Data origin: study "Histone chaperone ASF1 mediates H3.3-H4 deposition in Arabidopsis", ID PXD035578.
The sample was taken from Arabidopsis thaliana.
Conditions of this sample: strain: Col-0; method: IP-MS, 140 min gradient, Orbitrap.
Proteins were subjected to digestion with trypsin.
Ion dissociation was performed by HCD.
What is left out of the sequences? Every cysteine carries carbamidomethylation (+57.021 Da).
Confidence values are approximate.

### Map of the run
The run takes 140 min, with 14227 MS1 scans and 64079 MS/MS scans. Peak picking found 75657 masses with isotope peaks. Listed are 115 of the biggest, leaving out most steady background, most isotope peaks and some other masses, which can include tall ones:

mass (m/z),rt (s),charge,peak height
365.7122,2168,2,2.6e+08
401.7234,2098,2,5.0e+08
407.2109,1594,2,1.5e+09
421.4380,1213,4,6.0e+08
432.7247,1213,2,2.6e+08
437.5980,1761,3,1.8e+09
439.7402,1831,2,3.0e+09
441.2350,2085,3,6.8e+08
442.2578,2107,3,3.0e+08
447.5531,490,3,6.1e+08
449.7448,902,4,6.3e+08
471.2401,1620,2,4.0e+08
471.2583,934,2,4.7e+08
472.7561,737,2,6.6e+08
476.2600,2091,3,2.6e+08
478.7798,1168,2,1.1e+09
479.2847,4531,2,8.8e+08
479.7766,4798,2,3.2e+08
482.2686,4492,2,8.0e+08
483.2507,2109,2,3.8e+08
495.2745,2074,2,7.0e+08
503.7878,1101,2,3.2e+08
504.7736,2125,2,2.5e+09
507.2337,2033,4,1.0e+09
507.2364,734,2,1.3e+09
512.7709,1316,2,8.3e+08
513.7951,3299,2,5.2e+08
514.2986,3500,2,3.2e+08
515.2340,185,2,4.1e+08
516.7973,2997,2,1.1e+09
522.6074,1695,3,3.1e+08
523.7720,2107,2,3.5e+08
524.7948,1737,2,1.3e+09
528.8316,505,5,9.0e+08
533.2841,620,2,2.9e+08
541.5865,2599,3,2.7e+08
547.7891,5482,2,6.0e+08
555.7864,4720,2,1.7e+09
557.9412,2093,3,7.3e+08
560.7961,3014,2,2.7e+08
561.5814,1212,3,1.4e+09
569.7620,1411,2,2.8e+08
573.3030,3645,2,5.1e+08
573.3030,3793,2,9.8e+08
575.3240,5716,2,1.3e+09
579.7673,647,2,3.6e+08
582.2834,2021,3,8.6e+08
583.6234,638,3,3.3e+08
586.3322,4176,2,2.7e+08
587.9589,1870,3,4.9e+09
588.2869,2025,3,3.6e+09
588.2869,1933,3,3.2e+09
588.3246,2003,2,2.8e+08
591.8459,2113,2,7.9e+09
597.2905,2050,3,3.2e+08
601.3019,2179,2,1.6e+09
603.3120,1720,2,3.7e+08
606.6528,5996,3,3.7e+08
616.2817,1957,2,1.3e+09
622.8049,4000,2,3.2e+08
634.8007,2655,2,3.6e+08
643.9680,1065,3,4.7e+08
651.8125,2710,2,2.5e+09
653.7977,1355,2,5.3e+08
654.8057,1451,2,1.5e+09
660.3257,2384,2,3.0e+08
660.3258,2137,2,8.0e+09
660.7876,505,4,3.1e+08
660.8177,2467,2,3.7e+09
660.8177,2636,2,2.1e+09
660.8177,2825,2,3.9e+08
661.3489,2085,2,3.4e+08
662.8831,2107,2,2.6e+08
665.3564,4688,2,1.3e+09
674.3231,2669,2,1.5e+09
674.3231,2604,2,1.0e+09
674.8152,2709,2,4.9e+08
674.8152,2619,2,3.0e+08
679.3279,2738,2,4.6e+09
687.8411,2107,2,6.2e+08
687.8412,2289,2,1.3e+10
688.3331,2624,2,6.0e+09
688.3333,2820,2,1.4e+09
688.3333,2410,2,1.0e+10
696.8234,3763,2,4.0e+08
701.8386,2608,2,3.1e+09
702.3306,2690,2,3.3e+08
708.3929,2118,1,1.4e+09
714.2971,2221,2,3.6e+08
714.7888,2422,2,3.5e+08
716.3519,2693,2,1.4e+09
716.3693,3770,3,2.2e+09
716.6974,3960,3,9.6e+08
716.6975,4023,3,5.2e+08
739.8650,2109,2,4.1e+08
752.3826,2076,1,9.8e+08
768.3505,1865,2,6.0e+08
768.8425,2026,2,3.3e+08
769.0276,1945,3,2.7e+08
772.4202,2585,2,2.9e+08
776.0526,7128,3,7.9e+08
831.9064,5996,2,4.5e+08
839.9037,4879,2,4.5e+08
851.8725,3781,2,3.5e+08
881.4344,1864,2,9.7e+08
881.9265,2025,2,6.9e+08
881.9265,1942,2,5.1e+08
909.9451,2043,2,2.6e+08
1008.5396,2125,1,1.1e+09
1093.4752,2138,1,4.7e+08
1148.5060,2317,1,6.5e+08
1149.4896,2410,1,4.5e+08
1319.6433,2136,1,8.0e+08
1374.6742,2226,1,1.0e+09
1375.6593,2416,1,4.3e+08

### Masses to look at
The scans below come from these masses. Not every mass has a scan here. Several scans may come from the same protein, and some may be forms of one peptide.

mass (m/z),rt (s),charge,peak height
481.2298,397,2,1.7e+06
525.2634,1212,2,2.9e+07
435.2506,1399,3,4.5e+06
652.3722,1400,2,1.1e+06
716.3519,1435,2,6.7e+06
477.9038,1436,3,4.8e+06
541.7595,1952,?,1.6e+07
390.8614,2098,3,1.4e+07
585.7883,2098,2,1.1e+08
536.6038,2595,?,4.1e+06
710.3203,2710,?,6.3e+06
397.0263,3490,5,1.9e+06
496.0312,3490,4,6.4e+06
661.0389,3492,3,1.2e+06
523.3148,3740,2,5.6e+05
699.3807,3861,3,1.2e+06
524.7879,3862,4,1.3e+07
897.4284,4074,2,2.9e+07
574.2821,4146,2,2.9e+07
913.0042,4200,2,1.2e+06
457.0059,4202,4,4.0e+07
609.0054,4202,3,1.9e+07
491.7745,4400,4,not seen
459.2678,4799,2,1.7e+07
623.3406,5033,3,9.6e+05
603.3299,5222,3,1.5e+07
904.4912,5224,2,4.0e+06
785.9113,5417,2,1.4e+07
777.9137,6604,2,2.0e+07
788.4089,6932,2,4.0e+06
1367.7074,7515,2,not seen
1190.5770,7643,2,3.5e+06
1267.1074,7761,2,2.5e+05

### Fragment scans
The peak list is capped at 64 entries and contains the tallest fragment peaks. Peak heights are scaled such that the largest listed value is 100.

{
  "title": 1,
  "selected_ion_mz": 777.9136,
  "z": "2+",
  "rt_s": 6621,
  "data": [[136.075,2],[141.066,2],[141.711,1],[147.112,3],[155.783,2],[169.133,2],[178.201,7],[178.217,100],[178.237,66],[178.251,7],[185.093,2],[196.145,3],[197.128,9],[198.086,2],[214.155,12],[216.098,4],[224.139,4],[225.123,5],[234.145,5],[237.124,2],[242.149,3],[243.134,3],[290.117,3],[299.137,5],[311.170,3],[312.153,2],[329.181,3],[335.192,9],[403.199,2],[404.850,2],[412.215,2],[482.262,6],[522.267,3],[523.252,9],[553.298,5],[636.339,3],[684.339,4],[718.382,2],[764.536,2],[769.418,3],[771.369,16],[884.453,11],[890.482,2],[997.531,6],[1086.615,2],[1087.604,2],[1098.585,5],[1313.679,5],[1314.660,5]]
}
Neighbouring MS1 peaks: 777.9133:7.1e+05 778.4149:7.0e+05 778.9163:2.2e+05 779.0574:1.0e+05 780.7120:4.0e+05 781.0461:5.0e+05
Interpretation: QLSQTLISMAFTSK [99%]
Source protein: Acetyl-CoA carboxylase 1 (ACC1, Q38970)
Peaks accounted for:
771.369 → y7
214.155 → a2
884.453 → y8
335.192 → y3
482.262 → y4
997.531 → y9
553.298 → y5
234.145 → y2
1098.585 → y10
1313.679 → y12
225.123 → b2-NH3
684.339 → y6
224.139 → b2-H2O
290.117 → int. SMA
311.170 → b3-H2O
242.149 → b2
329.181 → b3
147.112 → y1
312.153 → b3-NH3
403.199 → int. ISMA

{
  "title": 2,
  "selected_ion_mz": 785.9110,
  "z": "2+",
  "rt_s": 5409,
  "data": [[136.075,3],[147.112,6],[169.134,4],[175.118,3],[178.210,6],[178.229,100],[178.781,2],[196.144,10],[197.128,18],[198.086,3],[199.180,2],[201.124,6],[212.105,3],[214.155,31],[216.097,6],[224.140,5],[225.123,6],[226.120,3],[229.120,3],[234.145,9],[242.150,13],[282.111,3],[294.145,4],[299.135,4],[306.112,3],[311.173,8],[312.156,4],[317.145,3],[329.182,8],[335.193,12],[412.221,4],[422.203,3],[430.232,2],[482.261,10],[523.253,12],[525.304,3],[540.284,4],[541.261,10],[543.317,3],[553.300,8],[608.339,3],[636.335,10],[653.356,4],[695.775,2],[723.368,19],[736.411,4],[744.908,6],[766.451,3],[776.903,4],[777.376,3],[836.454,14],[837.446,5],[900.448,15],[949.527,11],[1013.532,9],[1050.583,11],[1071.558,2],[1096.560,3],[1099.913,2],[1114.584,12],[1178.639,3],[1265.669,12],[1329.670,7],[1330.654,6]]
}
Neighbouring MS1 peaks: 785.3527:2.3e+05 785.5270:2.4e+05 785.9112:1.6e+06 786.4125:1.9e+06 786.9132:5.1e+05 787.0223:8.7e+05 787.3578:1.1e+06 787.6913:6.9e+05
Compared with scan 1, this peptide measures about 15.99 Da heavier. The peaks in common include scan 1's b2, b3, y1, y2, y3, y4 and y5. Moved by the same mass: that scan's y8 to 900.448, y9 to 1013.532, y10 to 1114.584, y12 to 1329.670.
Interpretation: QLSQTLISM(+15.99)AFTSK [99%]
Source protein: Acetyl-CoA carboxylase 1 (ACC1, Q38970)
Peaks accounted for:
214.155 → a2
723.368 → y7-CH4SO
900.448 → y8
836.454 → y8-CH4SO
242.150 → b2
335.193 → y3
1114.584 → y10
1265.669 → y12-CH4SO
1050.583 → y10-CH4SO
482.261 → y4
636.335 → y6-CH4SO
541.261 → b5-NH3
234.145 → y2
1013.532 → y9
329.182 → b3
553.300 → y5
311.173 → b3-H2O
1329.670 → y12
147.112 → y1
225.123 → b2-NH3
224.140 → b2-H2O
299.135 → int. SQT-H2O
653.356 → b6-H2O
312.156 → b3-NH3
776.903 → parent-H2O^2+
1178.639 → y11-CH4SO
317.145 → int. SQT
766.451 → b7-H2O
306.112 → int. SM(+15.99)A
1096.560 → y10-H2O
1071.558 → b10-H2O
430.232 → int. LSQT

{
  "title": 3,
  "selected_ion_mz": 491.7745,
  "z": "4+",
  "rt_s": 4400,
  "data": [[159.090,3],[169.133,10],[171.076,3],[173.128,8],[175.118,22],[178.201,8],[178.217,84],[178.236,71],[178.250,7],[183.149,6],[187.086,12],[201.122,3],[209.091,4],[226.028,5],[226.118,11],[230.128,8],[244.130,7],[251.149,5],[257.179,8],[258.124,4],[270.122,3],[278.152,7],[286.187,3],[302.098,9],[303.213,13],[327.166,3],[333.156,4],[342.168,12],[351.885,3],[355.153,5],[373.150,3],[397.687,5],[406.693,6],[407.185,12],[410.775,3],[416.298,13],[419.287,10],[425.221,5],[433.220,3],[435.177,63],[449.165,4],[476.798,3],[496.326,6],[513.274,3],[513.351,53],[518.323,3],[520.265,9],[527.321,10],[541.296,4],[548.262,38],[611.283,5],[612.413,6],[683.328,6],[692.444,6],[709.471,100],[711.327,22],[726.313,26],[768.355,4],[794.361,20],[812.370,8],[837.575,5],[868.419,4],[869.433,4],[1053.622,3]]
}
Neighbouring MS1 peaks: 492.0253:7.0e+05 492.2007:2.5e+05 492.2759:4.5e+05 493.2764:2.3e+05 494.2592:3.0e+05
Interpretation: (-17.03)-QWHLYTVTDKPVPIKR [99%]
Source protein: Acetyl-CoA carboxylase 1 (ACC1, Q38970)
Peaks accounted for:
709.471 → y6
435.177 → b3
513.351 → y4
548.262 → b4
175.118 → y1
711.327 → b5
794.361 → b6-H2O
303.213 → y2
416.298 → y3
407.185 → a3
527.321 → y9^2+
419.287 → y7^2+
520.265 → a4
173.128 → int. TV-CO
257.179 → y4^2+
812.370 → b6
244.130 → int. DK
496.326 → y4-NH3
683.328 → a5
406.693 → b6^2+
612.413 → y5
692.444 → y6-NH3
837.575 → y7
397.687 → b6-H2O^2+
251.149 → int. HL
159.090 → immonium W
270.122 → a2
286.187 → y2-NH3
518.323 → y9-H2O^2+
351.885 → y9^3+
410.775 → y7-NH3^2+
476.798 → y8^2+
201.122 → int. TV

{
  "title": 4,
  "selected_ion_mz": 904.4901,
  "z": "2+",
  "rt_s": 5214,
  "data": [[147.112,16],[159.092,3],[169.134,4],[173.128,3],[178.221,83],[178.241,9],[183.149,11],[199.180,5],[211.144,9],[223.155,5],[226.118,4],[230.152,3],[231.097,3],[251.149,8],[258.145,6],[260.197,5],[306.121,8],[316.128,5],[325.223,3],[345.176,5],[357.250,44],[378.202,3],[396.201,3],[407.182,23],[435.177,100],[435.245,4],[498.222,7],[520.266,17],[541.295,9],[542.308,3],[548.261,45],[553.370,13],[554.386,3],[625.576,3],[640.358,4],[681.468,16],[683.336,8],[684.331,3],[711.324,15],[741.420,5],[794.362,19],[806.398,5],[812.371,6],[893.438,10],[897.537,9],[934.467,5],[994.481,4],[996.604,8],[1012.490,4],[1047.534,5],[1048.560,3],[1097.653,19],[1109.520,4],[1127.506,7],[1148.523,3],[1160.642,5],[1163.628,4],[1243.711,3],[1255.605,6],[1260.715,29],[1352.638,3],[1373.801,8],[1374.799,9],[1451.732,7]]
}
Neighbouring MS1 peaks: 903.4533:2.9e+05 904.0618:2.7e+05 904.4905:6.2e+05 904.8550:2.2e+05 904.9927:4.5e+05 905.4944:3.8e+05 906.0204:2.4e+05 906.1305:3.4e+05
Compared with scan 3, the neutral mass is about 156.10 Da lighter. Recurring here: that scan's b3, b4, b5 and b6. Shifted by that mass: that scan's y2 to 147.112 (y1 here), y3 to 260.197 (y2 here), y4 to 357.250 (y3 here), y6 to 553.370 (y5 here), y7 to 681.468 (y6 here).
Interpretation: (-17.03)-QWHLYTVTDKPVPIK [99%]
Source protein: Acetyl-CoA carboxylase 1 (ACC1, Q38970)
Peaks accounted for:
435.177 → b3
548.261 → b4
357.250 → y3
1260.715 → y11
407.182 → a3
794.362 → b6-H2O
1097.653 → y10
520.266 → a4
681.468 → y6
147.112 → y1
711.324 → b5
553.370 → y5
183.149 → int. PI-CO
893.438 → b7-H2O
211.144 → int. PI
1374.799 → y12 13C
897.537 → y8
996.604 → y9
1373.801 → y12
251.149 → int. HL
1127.506 → b9
1451.732 → b12
812.371 → b6
1255.605 → b10
345.176 → int. TDK
223.155 → int. HL-CO
260.197 → y2
994.481 → b8-H2O
1012.490 → b8
378.202 → int. LYT
325.223 → int. KPV
159.092 → immonium W

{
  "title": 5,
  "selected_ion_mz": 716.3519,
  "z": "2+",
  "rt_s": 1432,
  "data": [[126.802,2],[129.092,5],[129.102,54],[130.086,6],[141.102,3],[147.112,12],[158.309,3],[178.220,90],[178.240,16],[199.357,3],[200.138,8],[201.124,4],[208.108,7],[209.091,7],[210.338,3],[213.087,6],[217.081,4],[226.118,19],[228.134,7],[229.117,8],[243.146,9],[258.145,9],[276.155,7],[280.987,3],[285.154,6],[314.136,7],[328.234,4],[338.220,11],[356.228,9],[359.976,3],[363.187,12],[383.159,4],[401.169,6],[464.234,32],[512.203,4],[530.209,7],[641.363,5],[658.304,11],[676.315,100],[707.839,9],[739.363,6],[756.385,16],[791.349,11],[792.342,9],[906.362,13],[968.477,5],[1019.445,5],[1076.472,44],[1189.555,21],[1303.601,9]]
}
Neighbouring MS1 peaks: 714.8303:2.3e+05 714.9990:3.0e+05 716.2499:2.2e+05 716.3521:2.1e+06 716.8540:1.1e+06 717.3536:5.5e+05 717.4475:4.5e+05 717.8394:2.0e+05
Interpretation: KNIGLDDPDTSEK [99%]
Source protein: Acetyl-CoA carboxylase 1 (ACC1, Q38970)
Peaks accounted for:
676.315 → y6
129.102 → y1-H2O
1076.472 → y10
464.234 → y4
1189.555 → y11
226.118 → b2-NH3
756.385 → b7
906.362 → y8
363.187 → y3
147.112 → y1
791.349 → y7
338.220 → b3-H2O
658.304 → y6-H2O
243.146 → b2
1303.601 → y12
707.839 → parent-NH3^2+
258.145 → y2-H2O
356.228 → b3
200.138 → int. NI-CO
229.117 → int. LD
530.209 → int. PDTSE
228.134 → int. NI
314.136 → int. PDT
276.155 → y2
401.169 → int. GLDD
130.086 → y1-NH3
285.154 → int. NIG
739.363 → b7-NH3
213.087 → int. DP
1019.445 → y9
968.477 → b9
641.363 → b6
328.234 → a3
201.124 → int. LD-CO
217.081 → int. DT

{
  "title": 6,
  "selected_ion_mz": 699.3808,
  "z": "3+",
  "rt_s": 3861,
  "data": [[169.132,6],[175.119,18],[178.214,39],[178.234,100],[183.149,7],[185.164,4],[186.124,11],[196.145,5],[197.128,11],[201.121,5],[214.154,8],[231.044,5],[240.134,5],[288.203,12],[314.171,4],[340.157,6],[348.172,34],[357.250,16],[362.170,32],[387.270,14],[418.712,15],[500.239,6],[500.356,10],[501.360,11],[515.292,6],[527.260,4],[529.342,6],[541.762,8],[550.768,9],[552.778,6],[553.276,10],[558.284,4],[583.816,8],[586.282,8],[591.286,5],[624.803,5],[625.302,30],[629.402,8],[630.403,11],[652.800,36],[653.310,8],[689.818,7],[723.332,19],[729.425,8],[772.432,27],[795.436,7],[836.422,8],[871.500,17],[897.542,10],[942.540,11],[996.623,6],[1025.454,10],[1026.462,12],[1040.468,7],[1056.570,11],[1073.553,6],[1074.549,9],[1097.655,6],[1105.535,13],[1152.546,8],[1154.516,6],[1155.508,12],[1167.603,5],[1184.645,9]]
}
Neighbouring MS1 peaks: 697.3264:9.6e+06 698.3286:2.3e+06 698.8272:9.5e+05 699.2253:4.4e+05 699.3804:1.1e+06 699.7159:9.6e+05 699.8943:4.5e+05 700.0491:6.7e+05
Against scan 4, the neutral mass is about 288.15 Da heavier. Recurring here: scan 4's y3, y8 and y10. Moved by the same mass: that scan's b3 to 723.332 (b5 here), b4 to 836.422 (b6 here).
Interpretation: DRQWHLYTVTDKPVPIK [90%]
Source protein: Acetyl-CoA carboxylase 1 (ACC1, Q38970)
Peaks accounted for:
362.170 → b5^2+
723.332 → b5
357.250 → y3
418.712 → b6^2+
897.542 → y8
550.768 → b8^2+
836.422 → b6
541.762 → b8-H2O^2+
1097.655 → y10
500.239 → b7^2+

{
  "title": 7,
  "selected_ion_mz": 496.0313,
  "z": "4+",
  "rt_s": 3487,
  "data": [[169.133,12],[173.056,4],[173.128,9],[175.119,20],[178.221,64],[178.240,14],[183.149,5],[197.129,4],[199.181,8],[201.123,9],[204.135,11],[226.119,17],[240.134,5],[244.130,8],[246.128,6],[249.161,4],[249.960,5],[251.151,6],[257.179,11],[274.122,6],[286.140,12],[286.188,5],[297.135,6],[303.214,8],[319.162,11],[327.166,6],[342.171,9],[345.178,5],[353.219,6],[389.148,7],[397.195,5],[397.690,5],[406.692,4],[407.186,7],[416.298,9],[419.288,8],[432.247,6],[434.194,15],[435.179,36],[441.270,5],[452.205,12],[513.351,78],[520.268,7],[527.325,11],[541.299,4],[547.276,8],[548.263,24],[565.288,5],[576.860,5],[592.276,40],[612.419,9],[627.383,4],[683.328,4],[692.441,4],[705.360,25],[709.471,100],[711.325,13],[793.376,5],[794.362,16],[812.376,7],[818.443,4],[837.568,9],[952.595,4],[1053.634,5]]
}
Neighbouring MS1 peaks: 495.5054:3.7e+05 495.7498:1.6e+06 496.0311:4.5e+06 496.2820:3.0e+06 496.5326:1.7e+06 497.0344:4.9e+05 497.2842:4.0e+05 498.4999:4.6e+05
Against scan 3, this peptide measures about 17.03 Da heavier. The peaks in common include that scan's y3, y4, y4^2+, y5, y6, y7, y7^2+ and y9^2+. Shifted by that mass: scan 3's b3 to 452.205, b4 to 565.288.
Interpretation: QWHLYTVTDKPVPIKR [99%]
Source protein: Acetyl-CoA carboxylase 1 (ACC1, Q38970)
Peaks accounted for:
709.471 → y6
513.351 → y4
435.179 → b3-NH3
548.263 → b4-NH3
175.119 → y1
434.194 → b3-H2O
711.325 → b5-NH3
452.205 → b3
169.133 → int. PV-CO
527.325 → y9^2+
257.179 → y4^2+
612.419 → y5
837.568 → y7
201.123 → int. TV
173.128 → int. TV-CO
416.298 → y3
244.130 → int. DK
303.214 → y2
419.288 → y7^2+
547.276 → b4-H2O
812.376 → b6-NH3
297.135 → b2-H2O
251.151 → int. HL
327.166 → int. TDK-H2O
1053.634 → y9
565.288 → b4
286.188 → y2-NH3
576.860 → y10^2+
345.178 → int. TDK
197.129 → int. PV
406.692 → b6-NH3^2+
952.595 → y8
627.383 → y11^2+
692.441 → y6-NH3

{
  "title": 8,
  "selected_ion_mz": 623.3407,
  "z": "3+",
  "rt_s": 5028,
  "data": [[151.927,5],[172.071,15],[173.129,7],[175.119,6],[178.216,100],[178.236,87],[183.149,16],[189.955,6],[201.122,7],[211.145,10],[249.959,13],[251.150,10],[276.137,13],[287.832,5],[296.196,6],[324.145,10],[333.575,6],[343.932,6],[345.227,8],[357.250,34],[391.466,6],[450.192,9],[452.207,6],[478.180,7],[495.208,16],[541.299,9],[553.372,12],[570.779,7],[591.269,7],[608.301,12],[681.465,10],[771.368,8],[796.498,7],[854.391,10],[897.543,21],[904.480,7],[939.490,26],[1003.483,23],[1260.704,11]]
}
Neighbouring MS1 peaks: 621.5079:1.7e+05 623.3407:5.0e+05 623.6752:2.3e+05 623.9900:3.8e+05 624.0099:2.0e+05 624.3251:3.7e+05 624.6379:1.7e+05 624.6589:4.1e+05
Compared with scan 4, the neutral mass is about 60.03 Da heavier. Shared peaks include scan 4's y3, y5, y6, y8 and y11. Shifted by that mass: scan 4's b3 to 495.208, b4 to 608.301, b5 to 771.368.
Interpretation: (+43.01)-QWHLYTVTDKPVPIK [90%]
Source protein: Acetyl-CoA carboxylase 1 (ACC1, Q38970)
Peaks accounted for:
357.250 → y3
897.543 → y8
495.208 → b3
172.071 → b1
553.372 → y5
608.301 → b4
1260.704 → y11
681.465 → y6
854.391 → b6-H2O
771.368 → b5
591.269 → b4-NH3
796.498 → y7
478.180 → b3-NH3

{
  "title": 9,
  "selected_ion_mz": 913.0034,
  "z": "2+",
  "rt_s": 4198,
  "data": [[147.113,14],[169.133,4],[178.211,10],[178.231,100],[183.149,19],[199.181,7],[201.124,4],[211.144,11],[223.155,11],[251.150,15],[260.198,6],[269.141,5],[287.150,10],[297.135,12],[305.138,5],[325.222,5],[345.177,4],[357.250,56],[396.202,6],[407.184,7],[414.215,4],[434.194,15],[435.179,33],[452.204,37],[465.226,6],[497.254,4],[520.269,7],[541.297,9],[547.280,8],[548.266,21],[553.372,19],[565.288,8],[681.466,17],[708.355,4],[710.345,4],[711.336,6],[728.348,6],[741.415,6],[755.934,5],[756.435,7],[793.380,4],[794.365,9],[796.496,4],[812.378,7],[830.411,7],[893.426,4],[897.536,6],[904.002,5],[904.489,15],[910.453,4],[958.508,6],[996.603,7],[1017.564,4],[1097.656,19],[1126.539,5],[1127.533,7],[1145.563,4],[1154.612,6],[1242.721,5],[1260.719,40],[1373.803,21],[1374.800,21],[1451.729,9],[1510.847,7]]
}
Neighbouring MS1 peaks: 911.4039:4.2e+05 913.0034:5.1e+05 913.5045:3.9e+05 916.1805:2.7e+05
Relative to scan 4, this peptide measures about 17.03 Da heavier. The peaks in common include scan 4's y3, y5, y6, y8, y9, y10, y11 and y12. Shifted by that mass: scan 4's b3 to 452.204, b4 to 565.288, b5 to 728.348.
Interpretation: QWHLYTVTDKPVPIK [99%]
Source protein: Acetyl-CoA carboxylase 1 (ACC1, Q38970)
Peaks accounted for:
357.250 → y3
1260.719 → y11
452.204 → b3
435.179 → b3-NH3
1374.800 → y12 13C
548.266 → b4-NH3
1373.803 → y12
553.372 → y5
1097.656 → y10
183.149 → int. PI-CO
681.466 → y6
251.150 → int. HL
904.489 → parent-NH3^2+
434.194 → b3-H2O
147.113 → y1
297.135 → b2-H2O
211.144 → int. PI
223.155 → int. HL-CO
287.150 → a2
1451.729 → b12-NH3
547.280 → b4-H2O
565.288 → b4
756.435 → y13^2+ 13C
812.378 → b6-NH3
996.603 → y9
897.536 → y8
260.198 → y2
728.348 → b5
755.934 → y13^2+
904.002 → parent-H2O^2+
1126.539 → b9-H2O
325.222 → int. KPV
345.177 → int. TDK
710.345 → b5-H2O
201.124 → int. TV
910.453 → b7-H2O
796.496 → y7
414.215 → int. HLY

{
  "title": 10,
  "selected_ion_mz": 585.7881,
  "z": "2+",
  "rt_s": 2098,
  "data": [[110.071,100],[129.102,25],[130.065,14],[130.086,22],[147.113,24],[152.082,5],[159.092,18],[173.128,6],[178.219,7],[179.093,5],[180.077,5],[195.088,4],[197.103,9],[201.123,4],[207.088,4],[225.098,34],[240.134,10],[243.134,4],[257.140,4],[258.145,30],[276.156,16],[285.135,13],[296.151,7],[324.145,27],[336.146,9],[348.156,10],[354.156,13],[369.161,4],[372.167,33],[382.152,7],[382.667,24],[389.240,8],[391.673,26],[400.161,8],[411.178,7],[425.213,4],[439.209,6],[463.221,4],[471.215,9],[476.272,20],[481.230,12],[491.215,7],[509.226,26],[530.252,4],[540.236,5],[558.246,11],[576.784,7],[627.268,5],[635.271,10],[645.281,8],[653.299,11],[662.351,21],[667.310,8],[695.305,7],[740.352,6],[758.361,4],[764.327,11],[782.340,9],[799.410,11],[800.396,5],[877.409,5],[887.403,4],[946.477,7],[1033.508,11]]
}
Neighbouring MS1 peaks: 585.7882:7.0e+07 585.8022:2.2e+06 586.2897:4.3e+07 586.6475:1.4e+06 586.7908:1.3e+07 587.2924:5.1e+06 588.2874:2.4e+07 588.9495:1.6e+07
Interpretation: HSFHWSLEK [99%]
Source protein: Acetyl-CoA carboxylase 1 (ACC1, Q38970)
Peaks accounted for:
110.071 → immonium H
225.098 → b2
372.167 → b3
258.145 → y2-H2O
324.145 → int. HW
391.673 → b6^2+
509.226 → b4
129.102 → y1-H2O
147.113 → y1
382.667 → b6-H2O^2+
130.086 → y1-NH3
662.351 → y5
476.272 → y4
159.092 → immonium W
276.156 → y2
354.156 → b3-H2O
285.135 → int. FH
481.230 → a4
1033.508 → y8
799.410 → y6
764.327 → b6-H2O
558.246 → int. SFHW
348.156 → b5^2+
471.215 → int. FHW
782.340 → b6
197.103 → a2
389.240 → y3
667.310 → a5
946.477 → y7
491.215 → b4-H2O
296.151 → int. HW-CO
576.784 → parent-H2O^2+
411.178 → int. HWS
695.305 → b5
439.209 → b7-H2O^2+
173.128 → int. SL-CO
877.409 → b7-H2O
201.123 → int. SL
207.088 → b2-H2O
257.140 → int. FH-CO
243.134 → int. LE

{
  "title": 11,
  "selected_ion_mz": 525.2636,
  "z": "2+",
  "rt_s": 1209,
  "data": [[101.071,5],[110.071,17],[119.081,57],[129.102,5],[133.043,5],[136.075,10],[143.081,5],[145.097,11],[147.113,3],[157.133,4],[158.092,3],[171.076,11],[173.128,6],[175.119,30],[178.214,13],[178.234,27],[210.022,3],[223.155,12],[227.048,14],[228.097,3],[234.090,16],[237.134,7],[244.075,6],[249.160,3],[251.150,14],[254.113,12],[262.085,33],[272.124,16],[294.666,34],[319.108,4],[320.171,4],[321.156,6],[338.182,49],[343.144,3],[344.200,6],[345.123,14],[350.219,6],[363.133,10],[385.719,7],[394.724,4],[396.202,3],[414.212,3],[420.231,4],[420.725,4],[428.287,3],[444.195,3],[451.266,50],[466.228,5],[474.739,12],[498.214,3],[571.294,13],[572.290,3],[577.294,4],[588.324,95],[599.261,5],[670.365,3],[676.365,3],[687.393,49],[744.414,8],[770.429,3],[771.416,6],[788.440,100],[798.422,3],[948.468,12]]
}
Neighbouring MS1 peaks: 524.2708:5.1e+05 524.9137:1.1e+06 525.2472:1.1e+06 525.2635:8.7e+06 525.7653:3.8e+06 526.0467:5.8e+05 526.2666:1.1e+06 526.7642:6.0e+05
Interpretation: TCTVHIYR [99%]
Source protein: Acetyl-CoA carboxylase 1 (ACC1, Q38970) (or a close relative)
Peaks accounted for:
788.440 → y6
588.324 → y4
451.266 → y3
338.182 → y2
687.393 → y5
294.666 → y4^2+
262.085 → b2
175.119 → y1
110.071 → immonium H
234.090 → a2
345.123 → b3-H2O
251.150 → int. HI
571.294 → y4-NH3
948.468 → y7
474.739 → y7^2+
223.155 → int. HI-CO
136.075 → immonium Y
363.133 → b3
385.719 → y6-H2O^2+
237.134 → int. VH
771.416 → y6-NH3
344.200 → y5^2+
350.219 → int. VHI
321.156 → y2-NH3
244.075 → b2-H2O
466.228 → y7-NH3^2+
599.261 → b5
133.043 → immonium C(cam)
394.724 → y6^2+
320.171 → y2-H2O
498.214 → int. CTVH
158.092 → y1-NH3
444.195 → b4-H2O
670.365 → y5-NH3
770.429 → y6-H2O
414.212 → int. HIY

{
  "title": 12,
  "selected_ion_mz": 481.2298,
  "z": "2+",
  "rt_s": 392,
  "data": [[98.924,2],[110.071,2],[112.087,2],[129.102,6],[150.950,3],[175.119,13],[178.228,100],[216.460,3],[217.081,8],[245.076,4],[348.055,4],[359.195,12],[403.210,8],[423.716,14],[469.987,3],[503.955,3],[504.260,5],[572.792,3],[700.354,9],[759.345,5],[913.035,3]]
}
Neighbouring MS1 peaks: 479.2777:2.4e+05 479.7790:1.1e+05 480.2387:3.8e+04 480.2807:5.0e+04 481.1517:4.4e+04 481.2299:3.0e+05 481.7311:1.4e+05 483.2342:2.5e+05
Interpretation: DEGRTPMR [90%]
Source protein: Acetyl-CoA carboxylase 1 (ACC1, Q38970) (or a close relative)
Peaks accounted for:
423.716 → y7^2+
175.119 → y1
359.195 → y6^2+
700.354 → y6-NH3
403.210 → y3
217.081 → a2
504.260 → y4
245.076 → b2
112.087 → immonium R-NH3

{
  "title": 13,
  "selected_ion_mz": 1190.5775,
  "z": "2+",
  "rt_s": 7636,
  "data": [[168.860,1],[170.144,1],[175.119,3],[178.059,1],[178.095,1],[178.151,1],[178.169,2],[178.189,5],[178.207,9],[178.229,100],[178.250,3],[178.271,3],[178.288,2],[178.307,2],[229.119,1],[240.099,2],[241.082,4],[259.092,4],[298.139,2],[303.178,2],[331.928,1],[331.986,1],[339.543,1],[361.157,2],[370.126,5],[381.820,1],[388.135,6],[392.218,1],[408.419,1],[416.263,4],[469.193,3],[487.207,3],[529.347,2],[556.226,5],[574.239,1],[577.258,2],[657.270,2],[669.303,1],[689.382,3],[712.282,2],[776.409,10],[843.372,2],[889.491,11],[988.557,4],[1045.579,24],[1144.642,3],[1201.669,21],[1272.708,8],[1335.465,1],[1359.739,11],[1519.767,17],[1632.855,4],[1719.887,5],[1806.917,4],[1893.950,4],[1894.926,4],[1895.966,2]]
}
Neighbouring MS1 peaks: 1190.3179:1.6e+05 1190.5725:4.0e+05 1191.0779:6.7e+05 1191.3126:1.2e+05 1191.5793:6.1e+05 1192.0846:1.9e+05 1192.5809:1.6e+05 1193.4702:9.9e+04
Interpretation: EEEVSSSLCSAGVGVISCIIQR [99%]
Source protein: Acetyl-CoA carboxylase 1 (ACC1, Q38970)
Peaks accounted for:
1045.579 → y9
1201.669 → y11
1519.767 → y14
889.491 → y7
1359.739 → y13
776.409 → y6
1272.708 → y12
388.135 → b3
370.126 → b3-H2O
1719.887 → y16
556.226 → b5-H2O
241.082 → b2-H2O
1893.950 → y18
1632.855 → y15
259.092 → b2
1806.917 → y17
416.263 → y3
988.557 → y8
1144.642 → y10
469.193 → b4-H2O
175.119 → y1
487.207 → b4
689.382 → y5
303.178 → y2
529.347 → y4
843.372 → b8-H2O
229.119 → int. EV
574.239 → b5

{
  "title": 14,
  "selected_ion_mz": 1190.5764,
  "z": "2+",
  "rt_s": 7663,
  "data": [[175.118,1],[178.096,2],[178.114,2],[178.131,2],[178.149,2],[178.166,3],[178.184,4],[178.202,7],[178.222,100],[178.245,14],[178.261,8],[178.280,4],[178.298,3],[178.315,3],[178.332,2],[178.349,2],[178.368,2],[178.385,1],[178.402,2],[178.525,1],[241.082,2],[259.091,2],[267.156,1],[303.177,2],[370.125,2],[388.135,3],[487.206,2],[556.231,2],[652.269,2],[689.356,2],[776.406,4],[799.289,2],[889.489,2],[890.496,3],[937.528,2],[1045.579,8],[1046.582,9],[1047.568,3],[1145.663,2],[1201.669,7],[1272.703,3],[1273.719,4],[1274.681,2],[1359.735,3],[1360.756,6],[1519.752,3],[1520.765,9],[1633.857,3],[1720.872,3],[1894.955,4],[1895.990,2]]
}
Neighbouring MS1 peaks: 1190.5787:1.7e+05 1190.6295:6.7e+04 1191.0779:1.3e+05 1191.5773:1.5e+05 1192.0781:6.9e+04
Same precursor as scan 13 and at about the same time. The peaks in common include that scan's y2, y6, y7, y9, y11, y12, y13 and y14.
Interpretation: EEEVSSSLCSAGVGVISCIIQR [99%]
Source protein: Acetyl-CoA carboxylase 1 (ACC1, Q38970)
Peaks accounted for:
1046.582 → y9 13C
1045.579 → y9
1201.669 → y11
776.406 → y6
388.135 → b3
1519.752 → y14
1272.703 → y12
1359.735 → y13
890.496 → y7 13C
889.489 → y7
241.082 → b2-H2O
487.206 → b4
303.177 → y2
259.091 → b2
370.125 → b3-H2O
175.118 → y1

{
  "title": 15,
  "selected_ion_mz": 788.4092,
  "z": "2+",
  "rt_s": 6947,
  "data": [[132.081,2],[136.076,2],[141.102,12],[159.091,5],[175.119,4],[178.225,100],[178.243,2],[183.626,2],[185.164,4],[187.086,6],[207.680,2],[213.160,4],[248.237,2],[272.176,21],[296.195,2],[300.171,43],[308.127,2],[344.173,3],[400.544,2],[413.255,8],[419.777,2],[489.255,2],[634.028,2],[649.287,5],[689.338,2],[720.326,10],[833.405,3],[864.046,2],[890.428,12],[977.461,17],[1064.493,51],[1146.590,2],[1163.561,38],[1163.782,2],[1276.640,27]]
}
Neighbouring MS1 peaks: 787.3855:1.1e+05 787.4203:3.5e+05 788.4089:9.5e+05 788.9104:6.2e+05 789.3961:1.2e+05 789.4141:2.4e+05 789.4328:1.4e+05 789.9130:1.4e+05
Interpretation: LWLVSSGLACGAWR [99%]
Source protein: Acetyl-CoA carboxylase 1 (ACC1, Q38970)
Peaks accounted for:
1064.493 → y10
300.171 → b2
1163.561 → y11
1276.640 → y12
272.176 → a2
977.461 → y9
890.428 → y8
720.326 → y6
413.255 → b3
649.287 → y5
159.091 → immonium W
185.164 → int. LV-CO
213.160 → int. LV
175.119 → y1
833.405 → y7
344.173 → y2-NH3
489.255 → y4

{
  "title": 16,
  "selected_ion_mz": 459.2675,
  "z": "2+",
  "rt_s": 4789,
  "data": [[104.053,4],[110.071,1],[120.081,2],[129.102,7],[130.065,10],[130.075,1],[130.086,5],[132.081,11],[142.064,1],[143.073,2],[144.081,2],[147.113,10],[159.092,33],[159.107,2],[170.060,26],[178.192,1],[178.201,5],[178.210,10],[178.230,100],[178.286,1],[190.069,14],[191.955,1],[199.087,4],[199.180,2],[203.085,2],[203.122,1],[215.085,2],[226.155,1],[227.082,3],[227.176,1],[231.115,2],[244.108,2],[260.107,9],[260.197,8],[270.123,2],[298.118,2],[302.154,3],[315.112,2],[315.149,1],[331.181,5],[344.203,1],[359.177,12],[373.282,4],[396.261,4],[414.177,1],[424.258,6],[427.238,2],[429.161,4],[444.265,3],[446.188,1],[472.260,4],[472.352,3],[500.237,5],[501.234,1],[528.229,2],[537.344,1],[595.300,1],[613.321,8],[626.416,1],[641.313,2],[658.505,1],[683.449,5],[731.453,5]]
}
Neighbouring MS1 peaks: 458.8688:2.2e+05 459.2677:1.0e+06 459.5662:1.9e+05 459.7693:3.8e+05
Interpretation: WGAMVIIK [99%]
Source protein: Acetyl-CoA carboxylase 1 (ACC1, Q38970)
Peaks accounted for:
159.092 → immonium W
147.113 → y1
260.197 → y2
129.102 → y1-H2O
130.086 → y1-NH3
731.453 → y7
373.282 → y3
104.053 → immonium M
472.352 → y4
244.108 → b2
446.188 → b4
315.149 → b3

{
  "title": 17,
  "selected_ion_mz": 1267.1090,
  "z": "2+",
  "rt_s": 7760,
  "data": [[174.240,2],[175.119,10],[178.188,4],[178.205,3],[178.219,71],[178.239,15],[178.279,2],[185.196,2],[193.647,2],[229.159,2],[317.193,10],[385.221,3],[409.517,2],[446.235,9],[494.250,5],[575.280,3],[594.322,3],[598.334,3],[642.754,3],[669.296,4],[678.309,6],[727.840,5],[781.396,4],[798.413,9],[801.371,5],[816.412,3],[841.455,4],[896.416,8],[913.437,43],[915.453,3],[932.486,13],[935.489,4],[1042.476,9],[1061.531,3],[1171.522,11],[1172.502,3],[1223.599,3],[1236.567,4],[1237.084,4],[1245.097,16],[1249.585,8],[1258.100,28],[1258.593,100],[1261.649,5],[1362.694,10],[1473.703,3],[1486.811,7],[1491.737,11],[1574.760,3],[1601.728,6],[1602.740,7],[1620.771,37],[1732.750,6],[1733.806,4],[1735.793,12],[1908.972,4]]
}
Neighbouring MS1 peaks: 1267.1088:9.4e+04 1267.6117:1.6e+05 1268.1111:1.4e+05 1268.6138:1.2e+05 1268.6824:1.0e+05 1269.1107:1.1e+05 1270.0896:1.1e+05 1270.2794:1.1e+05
Interpretation: RVEVNAEDEETTVEMILEEAAR [99%]
Source protein: Acetyl-CoA carboxylase 1 (ACC1, Q38970)
Peaks accounted for:
1258.593 → parent-NH3^2+
913.437 → b8
1620.771 → y14
1258.100 → parent-H2O^2+
932.486 → y8
1735.793 → y15
1171.522 → b10
1491.737 → y13
175.119 → y1
317.193 → y3
1362.694 → y12
1042.476 → b9
446.235 → y4
798.413 → b7
896.416 → b8-NH3
1602.740 → b14 13C
678.309 → b12-H2O^2+
1601.728 → b14
1732.750 → b15
727.840 → b13-H2O^2+
801.371 → b14^2+
1261.649 → y11
781.396 → b7-NH3
1473.703 → y13-H2O
915.453 → y8-NH3
385.221 → b3
1061.531 → y9
598.334 → b5
575.280 → y5

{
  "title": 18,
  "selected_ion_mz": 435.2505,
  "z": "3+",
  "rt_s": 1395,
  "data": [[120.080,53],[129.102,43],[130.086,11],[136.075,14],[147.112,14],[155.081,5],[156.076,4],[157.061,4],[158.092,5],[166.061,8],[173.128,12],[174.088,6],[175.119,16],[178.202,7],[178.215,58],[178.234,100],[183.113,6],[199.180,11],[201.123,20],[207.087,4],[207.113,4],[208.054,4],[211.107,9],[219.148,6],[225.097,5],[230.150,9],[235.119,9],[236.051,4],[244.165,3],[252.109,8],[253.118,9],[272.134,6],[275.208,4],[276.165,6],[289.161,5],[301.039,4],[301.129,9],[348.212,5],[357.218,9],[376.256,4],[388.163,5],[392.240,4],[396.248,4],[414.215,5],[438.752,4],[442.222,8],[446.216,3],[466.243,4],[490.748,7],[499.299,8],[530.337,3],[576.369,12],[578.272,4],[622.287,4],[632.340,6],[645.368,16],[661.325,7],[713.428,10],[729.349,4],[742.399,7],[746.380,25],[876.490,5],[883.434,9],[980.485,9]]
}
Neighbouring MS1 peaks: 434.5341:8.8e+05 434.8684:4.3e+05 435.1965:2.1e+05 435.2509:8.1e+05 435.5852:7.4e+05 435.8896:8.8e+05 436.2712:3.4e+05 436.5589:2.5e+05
Interpretation: NSLIYHSITKK [90%]
Source protein: Acetyl-CoA carboxylase 1 (ACC1, Q38970) (or a close relative)
Peaks accounted for:
129.102 → y1-H2O
147.112 → y1
136.075 → immonium Y
576.369 → y5
130.086 → y1-NH3
713.428 → y6
357.218 → y6^2+
174.088 → a2
348.212 → y6-H2O^2+
876.490 → y7
438.752 → y7^2+
376.256 → y3
275.208 → y2
Another precursor seems to contribute: VEPPHNLTENR/3 at m/z 435.89, with y1 175.119, y2 289.161, y5 632.340, y6 746.380, y7 883.434, y8 980.485

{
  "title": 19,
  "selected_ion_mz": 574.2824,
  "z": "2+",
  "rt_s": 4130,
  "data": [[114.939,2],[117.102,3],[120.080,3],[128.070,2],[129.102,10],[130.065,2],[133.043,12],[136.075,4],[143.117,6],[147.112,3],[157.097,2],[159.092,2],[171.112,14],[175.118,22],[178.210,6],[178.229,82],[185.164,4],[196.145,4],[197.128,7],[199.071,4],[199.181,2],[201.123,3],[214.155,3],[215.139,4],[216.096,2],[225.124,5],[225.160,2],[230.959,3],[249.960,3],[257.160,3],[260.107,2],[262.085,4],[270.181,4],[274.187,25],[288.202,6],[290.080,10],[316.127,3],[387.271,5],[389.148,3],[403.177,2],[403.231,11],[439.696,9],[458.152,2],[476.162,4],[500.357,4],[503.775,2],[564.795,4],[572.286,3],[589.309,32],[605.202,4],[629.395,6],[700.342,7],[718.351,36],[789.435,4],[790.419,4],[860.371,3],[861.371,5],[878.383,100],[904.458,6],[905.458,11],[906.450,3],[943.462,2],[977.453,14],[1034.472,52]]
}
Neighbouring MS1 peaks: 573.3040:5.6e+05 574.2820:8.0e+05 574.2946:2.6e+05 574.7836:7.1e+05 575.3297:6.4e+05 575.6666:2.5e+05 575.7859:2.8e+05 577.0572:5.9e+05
Interpretation: LGVCEWEVR [99%]
Source protein: Acetyl-CoA carboxylase 1 (ACC1, Q38970) (or a close relative)
Peaks accounted for:
878.383 → y6
1034.472 → y8
718.351 → y5
589.309 → y4
274.187 → y2
175.118 → y1
171.112 → b2
977.453 → y7
133.043 → immonium C(cam)
403.231 → y3
129.102 → int. GV-CO
290.080 → int. CE
439.696 → y6^2+
700.342 → y5-H2O
143.117 → a2
605.202 → int. CEWE
270.181 → b3
476.162 → int. CEW
262.085 → int. CE-CO
860.371 → y6-H2O
257.160 → y2-NH3
389.148 → int. VCE
572.286 → y4-NH3
316.127 → int. EW
260.107 → int. VC
458.152 → int. CEW-H2O
157.097 → int. GV
159.092 → immonium W

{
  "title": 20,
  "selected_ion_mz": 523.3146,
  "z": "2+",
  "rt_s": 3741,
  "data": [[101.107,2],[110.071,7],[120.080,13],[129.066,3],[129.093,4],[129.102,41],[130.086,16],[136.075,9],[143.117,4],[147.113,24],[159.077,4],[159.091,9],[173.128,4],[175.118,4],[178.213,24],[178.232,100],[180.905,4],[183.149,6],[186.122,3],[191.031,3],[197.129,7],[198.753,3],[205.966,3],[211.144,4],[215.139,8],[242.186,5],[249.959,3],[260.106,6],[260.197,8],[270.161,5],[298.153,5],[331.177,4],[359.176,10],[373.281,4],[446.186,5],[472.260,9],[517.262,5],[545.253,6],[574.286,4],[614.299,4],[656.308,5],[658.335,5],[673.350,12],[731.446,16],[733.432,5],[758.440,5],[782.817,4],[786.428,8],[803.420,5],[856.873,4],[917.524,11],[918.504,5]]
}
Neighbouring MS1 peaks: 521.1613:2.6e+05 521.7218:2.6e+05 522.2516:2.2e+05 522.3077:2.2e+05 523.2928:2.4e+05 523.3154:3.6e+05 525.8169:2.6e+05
Compared with scan 16, the neutral mass is about 128.09 Da heavier. The peaks in common include that scan's y1, y2, y3 and y7. Shifted by that mass: scan 16's b4 to 574.286 (b5 here).
Interpretation: KWGAMVIIK [99%]
Source protein: Acetyl-CoA carboxylase 1 (ACC1, Q38970)
Peaks accounted for:
129.102 → y1-H2O
147.113 → y1
731.446 → y7
130.086 → y1-NH3
673.350 → b6
917.524 → y8
359.176 → int. GAMV
159.091 → immonium W
260.197 → y2
786.428 → b7
260.106 → int. GAM
298.153 → b2-NH3
758.440 → a7
446.186 → int. WGAM
242.186 → y2-H2O
574.286 → b5
373.281 → y3
101.107 → a1

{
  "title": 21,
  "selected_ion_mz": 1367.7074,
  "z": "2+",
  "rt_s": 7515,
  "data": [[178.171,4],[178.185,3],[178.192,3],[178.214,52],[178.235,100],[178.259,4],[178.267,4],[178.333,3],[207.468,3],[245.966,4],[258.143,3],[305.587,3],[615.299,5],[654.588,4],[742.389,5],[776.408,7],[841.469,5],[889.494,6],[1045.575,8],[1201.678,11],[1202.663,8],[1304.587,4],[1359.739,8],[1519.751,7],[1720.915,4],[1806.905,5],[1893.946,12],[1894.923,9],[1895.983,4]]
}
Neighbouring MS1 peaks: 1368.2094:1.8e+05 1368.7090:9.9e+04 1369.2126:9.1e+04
Compared with scan 13, this peptide measures about 354.26 Da heavier. Shared peaks include that scan's y6, y7, y9, y11, y13, y14, y17 and y18. Moved by the same mass: that scan's b3 to 742.389 (b6 here), b4 to 841.469 (b7 here).
Interpretation: ILKEEEVSSSLCSAGVGVISCIIQR [90%]
Source protein: Acetyl-CoA carboxylase 1 (ACC1, Q38970)
Peaks accounted for:
1893.946 → y18
1201.678 → y11
1045.575 → y9
1359.739 → y13
1519.751 → y14
776.408 → y6
889.494 → y7
1806.905 → y17
742.389 → b6
841.469 → b7

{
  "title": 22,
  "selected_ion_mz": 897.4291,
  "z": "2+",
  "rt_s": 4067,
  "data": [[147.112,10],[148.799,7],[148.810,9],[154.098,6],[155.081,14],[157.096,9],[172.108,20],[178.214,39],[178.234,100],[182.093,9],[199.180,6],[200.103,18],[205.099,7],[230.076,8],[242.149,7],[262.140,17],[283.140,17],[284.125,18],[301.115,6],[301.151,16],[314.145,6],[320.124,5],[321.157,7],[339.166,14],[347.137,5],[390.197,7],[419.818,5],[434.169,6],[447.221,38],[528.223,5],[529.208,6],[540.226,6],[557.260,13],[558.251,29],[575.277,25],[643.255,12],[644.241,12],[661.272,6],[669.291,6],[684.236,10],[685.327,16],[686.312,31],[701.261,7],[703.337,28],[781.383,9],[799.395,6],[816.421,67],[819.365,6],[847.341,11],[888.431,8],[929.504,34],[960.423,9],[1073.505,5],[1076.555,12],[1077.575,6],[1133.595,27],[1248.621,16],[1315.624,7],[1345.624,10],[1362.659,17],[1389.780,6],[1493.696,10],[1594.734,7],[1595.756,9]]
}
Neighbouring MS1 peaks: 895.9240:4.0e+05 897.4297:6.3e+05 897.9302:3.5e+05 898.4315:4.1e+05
Interpretation: QATMNDGFILQQGQDK [99%]
Source protein: Acetyl-CoA carboxylase 1 (ACC1, Q38970)
Peaks accounted for:
816.421 → y7
447.221 → y4
929.504 → y8
686.312 → y6-NH3
558.251 → y5-NH3
703.337 → y6
1133.595 → y10
575.277 → y5
172.108 → a2
200.103 → b2
284.125 → b3-NH3
262.140 → y2
1362.659 → y12
283.140 → b3-H2O
685.327 → y6-H2O
301.151 → b3
1248.621 → y11
557.260 → y5-H2O
643.255 → b6-H2O
644.241 → b6-NH3
847.341 → b8-H2O
1345.624 → y12-NH3
147.112 → y1
1493.696 → y13
960.423 → b9-H2O
182.093 → b2-H2O
888.431 → parent-H2O^2+
230.076 → int. ND
701.261 → b7-NH3
390.197 → y3
1594.734 → y14
242.149 → int. LQ
314.145 → int. QQG
799.395 → y7-NH3
301.115 → int. GQD
529.208 → b5-NH3
434.169 → int. NDGF
320.124 → int. DGF
1073.505 → b10-H2O
347.137 → int. TMN
528.223 → b5-H2O

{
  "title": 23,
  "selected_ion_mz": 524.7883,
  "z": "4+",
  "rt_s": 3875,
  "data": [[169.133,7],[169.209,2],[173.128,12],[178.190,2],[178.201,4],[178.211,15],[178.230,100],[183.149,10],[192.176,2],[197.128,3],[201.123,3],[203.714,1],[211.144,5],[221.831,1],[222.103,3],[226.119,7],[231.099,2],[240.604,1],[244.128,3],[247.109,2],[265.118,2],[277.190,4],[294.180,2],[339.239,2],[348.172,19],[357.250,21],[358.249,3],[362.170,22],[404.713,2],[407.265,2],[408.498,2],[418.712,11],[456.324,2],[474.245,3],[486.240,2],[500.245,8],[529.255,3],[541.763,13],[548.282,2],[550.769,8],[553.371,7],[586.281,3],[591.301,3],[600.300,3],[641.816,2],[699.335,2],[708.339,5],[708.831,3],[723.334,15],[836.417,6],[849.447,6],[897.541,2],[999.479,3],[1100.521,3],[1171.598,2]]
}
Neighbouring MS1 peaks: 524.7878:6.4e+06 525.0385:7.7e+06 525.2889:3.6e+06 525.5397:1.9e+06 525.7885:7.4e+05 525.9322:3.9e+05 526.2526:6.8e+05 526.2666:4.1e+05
Same neutral mass as scan 6, in a different charge state and at about the same time. The peaks in common include that scan's b5, b5^2+, b6, b6^2+, b7^2+, b8^2+, y3 and y8.
Interpretation: DRQWHLYTVTDKPVPIK [99%]
Source protein: Acetyl-CoA carboxylase 1 (ACC1, Q38970)
Peaks accounted for:
362.170 → b5^2+
357.250 → y3
723.334 → b5
541.763 → b8-H2O^2+
418.712 → b6^2+
500.245 → b7^2+
550.769 → b8^2+
553.371 → y5
836.417 → b6
708.339 → b11^2+
277.190 → y5^2+
600.300 → b9^2+
591.301 → b9-H2O^2+
999.479 → b7
1100.521 → b8
339.239 → y3-H2O
294.180 → int. PVP
641.816 → b10-H2O^2+
407.265 → int. PVPI
897.541 → y8
456.324 → y4
699.335 → b11-H2O^2+

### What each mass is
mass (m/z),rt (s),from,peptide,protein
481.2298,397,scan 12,DEGRTPMR,ACC1 (or a close relative)
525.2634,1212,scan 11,TCTVHIYR,ACC1 (or a close relative)
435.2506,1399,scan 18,NSLIYHSITKK,ACC1 (or a close relative)
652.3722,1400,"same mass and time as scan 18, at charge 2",NSLIYHSITKK,ACC1 (or a close relative)
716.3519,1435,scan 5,KNIGLDDPDTSEK,ACC1
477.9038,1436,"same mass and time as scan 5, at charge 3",KNIGLDDPDTSEK,ACC1
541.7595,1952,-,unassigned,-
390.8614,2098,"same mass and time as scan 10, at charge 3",HSFHWSLEK,ACC1
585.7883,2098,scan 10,HSFHWSLEK,ACC1
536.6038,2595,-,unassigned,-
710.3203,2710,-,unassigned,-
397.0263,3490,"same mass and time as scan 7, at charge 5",QWHLYTVTDKPVPIKR,ACC1
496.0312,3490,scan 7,QWHLYTVTDKPVPIKR,ACC1
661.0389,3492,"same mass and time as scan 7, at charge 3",QWHLYTVTDKPVPIKR,ACC1
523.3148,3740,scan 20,KWGAMVIIK,ACC1
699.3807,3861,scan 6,DRQWHLYTVTDKPVPIK,ACC1
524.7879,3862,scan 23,DRQWHLYTVTDKPVPIK,ACC1
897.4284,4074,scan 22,QATMNDGFILQQGQDK,ACC1
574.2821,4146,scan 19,LGVCEWEVR,ACC1 (or a close relative)
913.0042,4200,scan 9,QWHLYTVTDKPVPIK,ACC1
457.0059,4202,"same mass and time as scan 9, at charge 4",QWHLYTVTDKPVPIK,ACC1
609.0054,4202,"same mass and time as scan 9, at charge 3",QWHLYTVTDKPVPIK,ACC1
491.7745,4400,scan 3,(-17.03)-QWHLYTVTDKPVPIKR,ACC1
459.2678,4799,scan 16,WGAMVIIK,ACC1
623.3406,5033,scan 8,(+43.01)-QWHLYTVTDKPVPIK,ACC1
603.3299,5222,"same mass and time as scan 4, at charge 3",(-17.03)-QWHLYTVTDKPVPIK,ACC1
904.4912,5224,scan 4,(-17.03)-QWHLYTVTDKPVPIK,ACC1
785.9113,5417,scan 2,QLSQTLISM(+15.99)AFTSK,ACC1
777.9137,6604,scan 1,QLSQTLISMAFTSK,ACC1
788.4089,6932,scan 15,LWLVSSGLACGAWR,ACC1
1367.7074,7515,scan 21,ILKEEEVSSSLCSAGVGVISCIIQR,ACC1
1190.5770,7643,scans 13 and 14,EEEVSSSLCSAGVGVISCIIQR,ACC1
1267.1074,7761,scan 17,RVEVNAEDEETTVEMILEEAAR,ACC1

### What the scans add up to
- Scans 1, 2, 3, 4, 5, 6, 7, 8, 9, 10, 11, 12, 13, 14, 15, 16, 17, 18, 19, 20, 21, 22 and 23: 17 peptides of Acetyl-CoA carboxylase 1 (ACC1, Q38970). These scans cover residues 1112-1124, 1134-1142, 1208-1249, 1287-1304, 1313-1342, 1390-1411, 1424-1446, 1456-1463 and 1471-1481 of its 2254 residues. 4 of the peptides could also come from a close relative.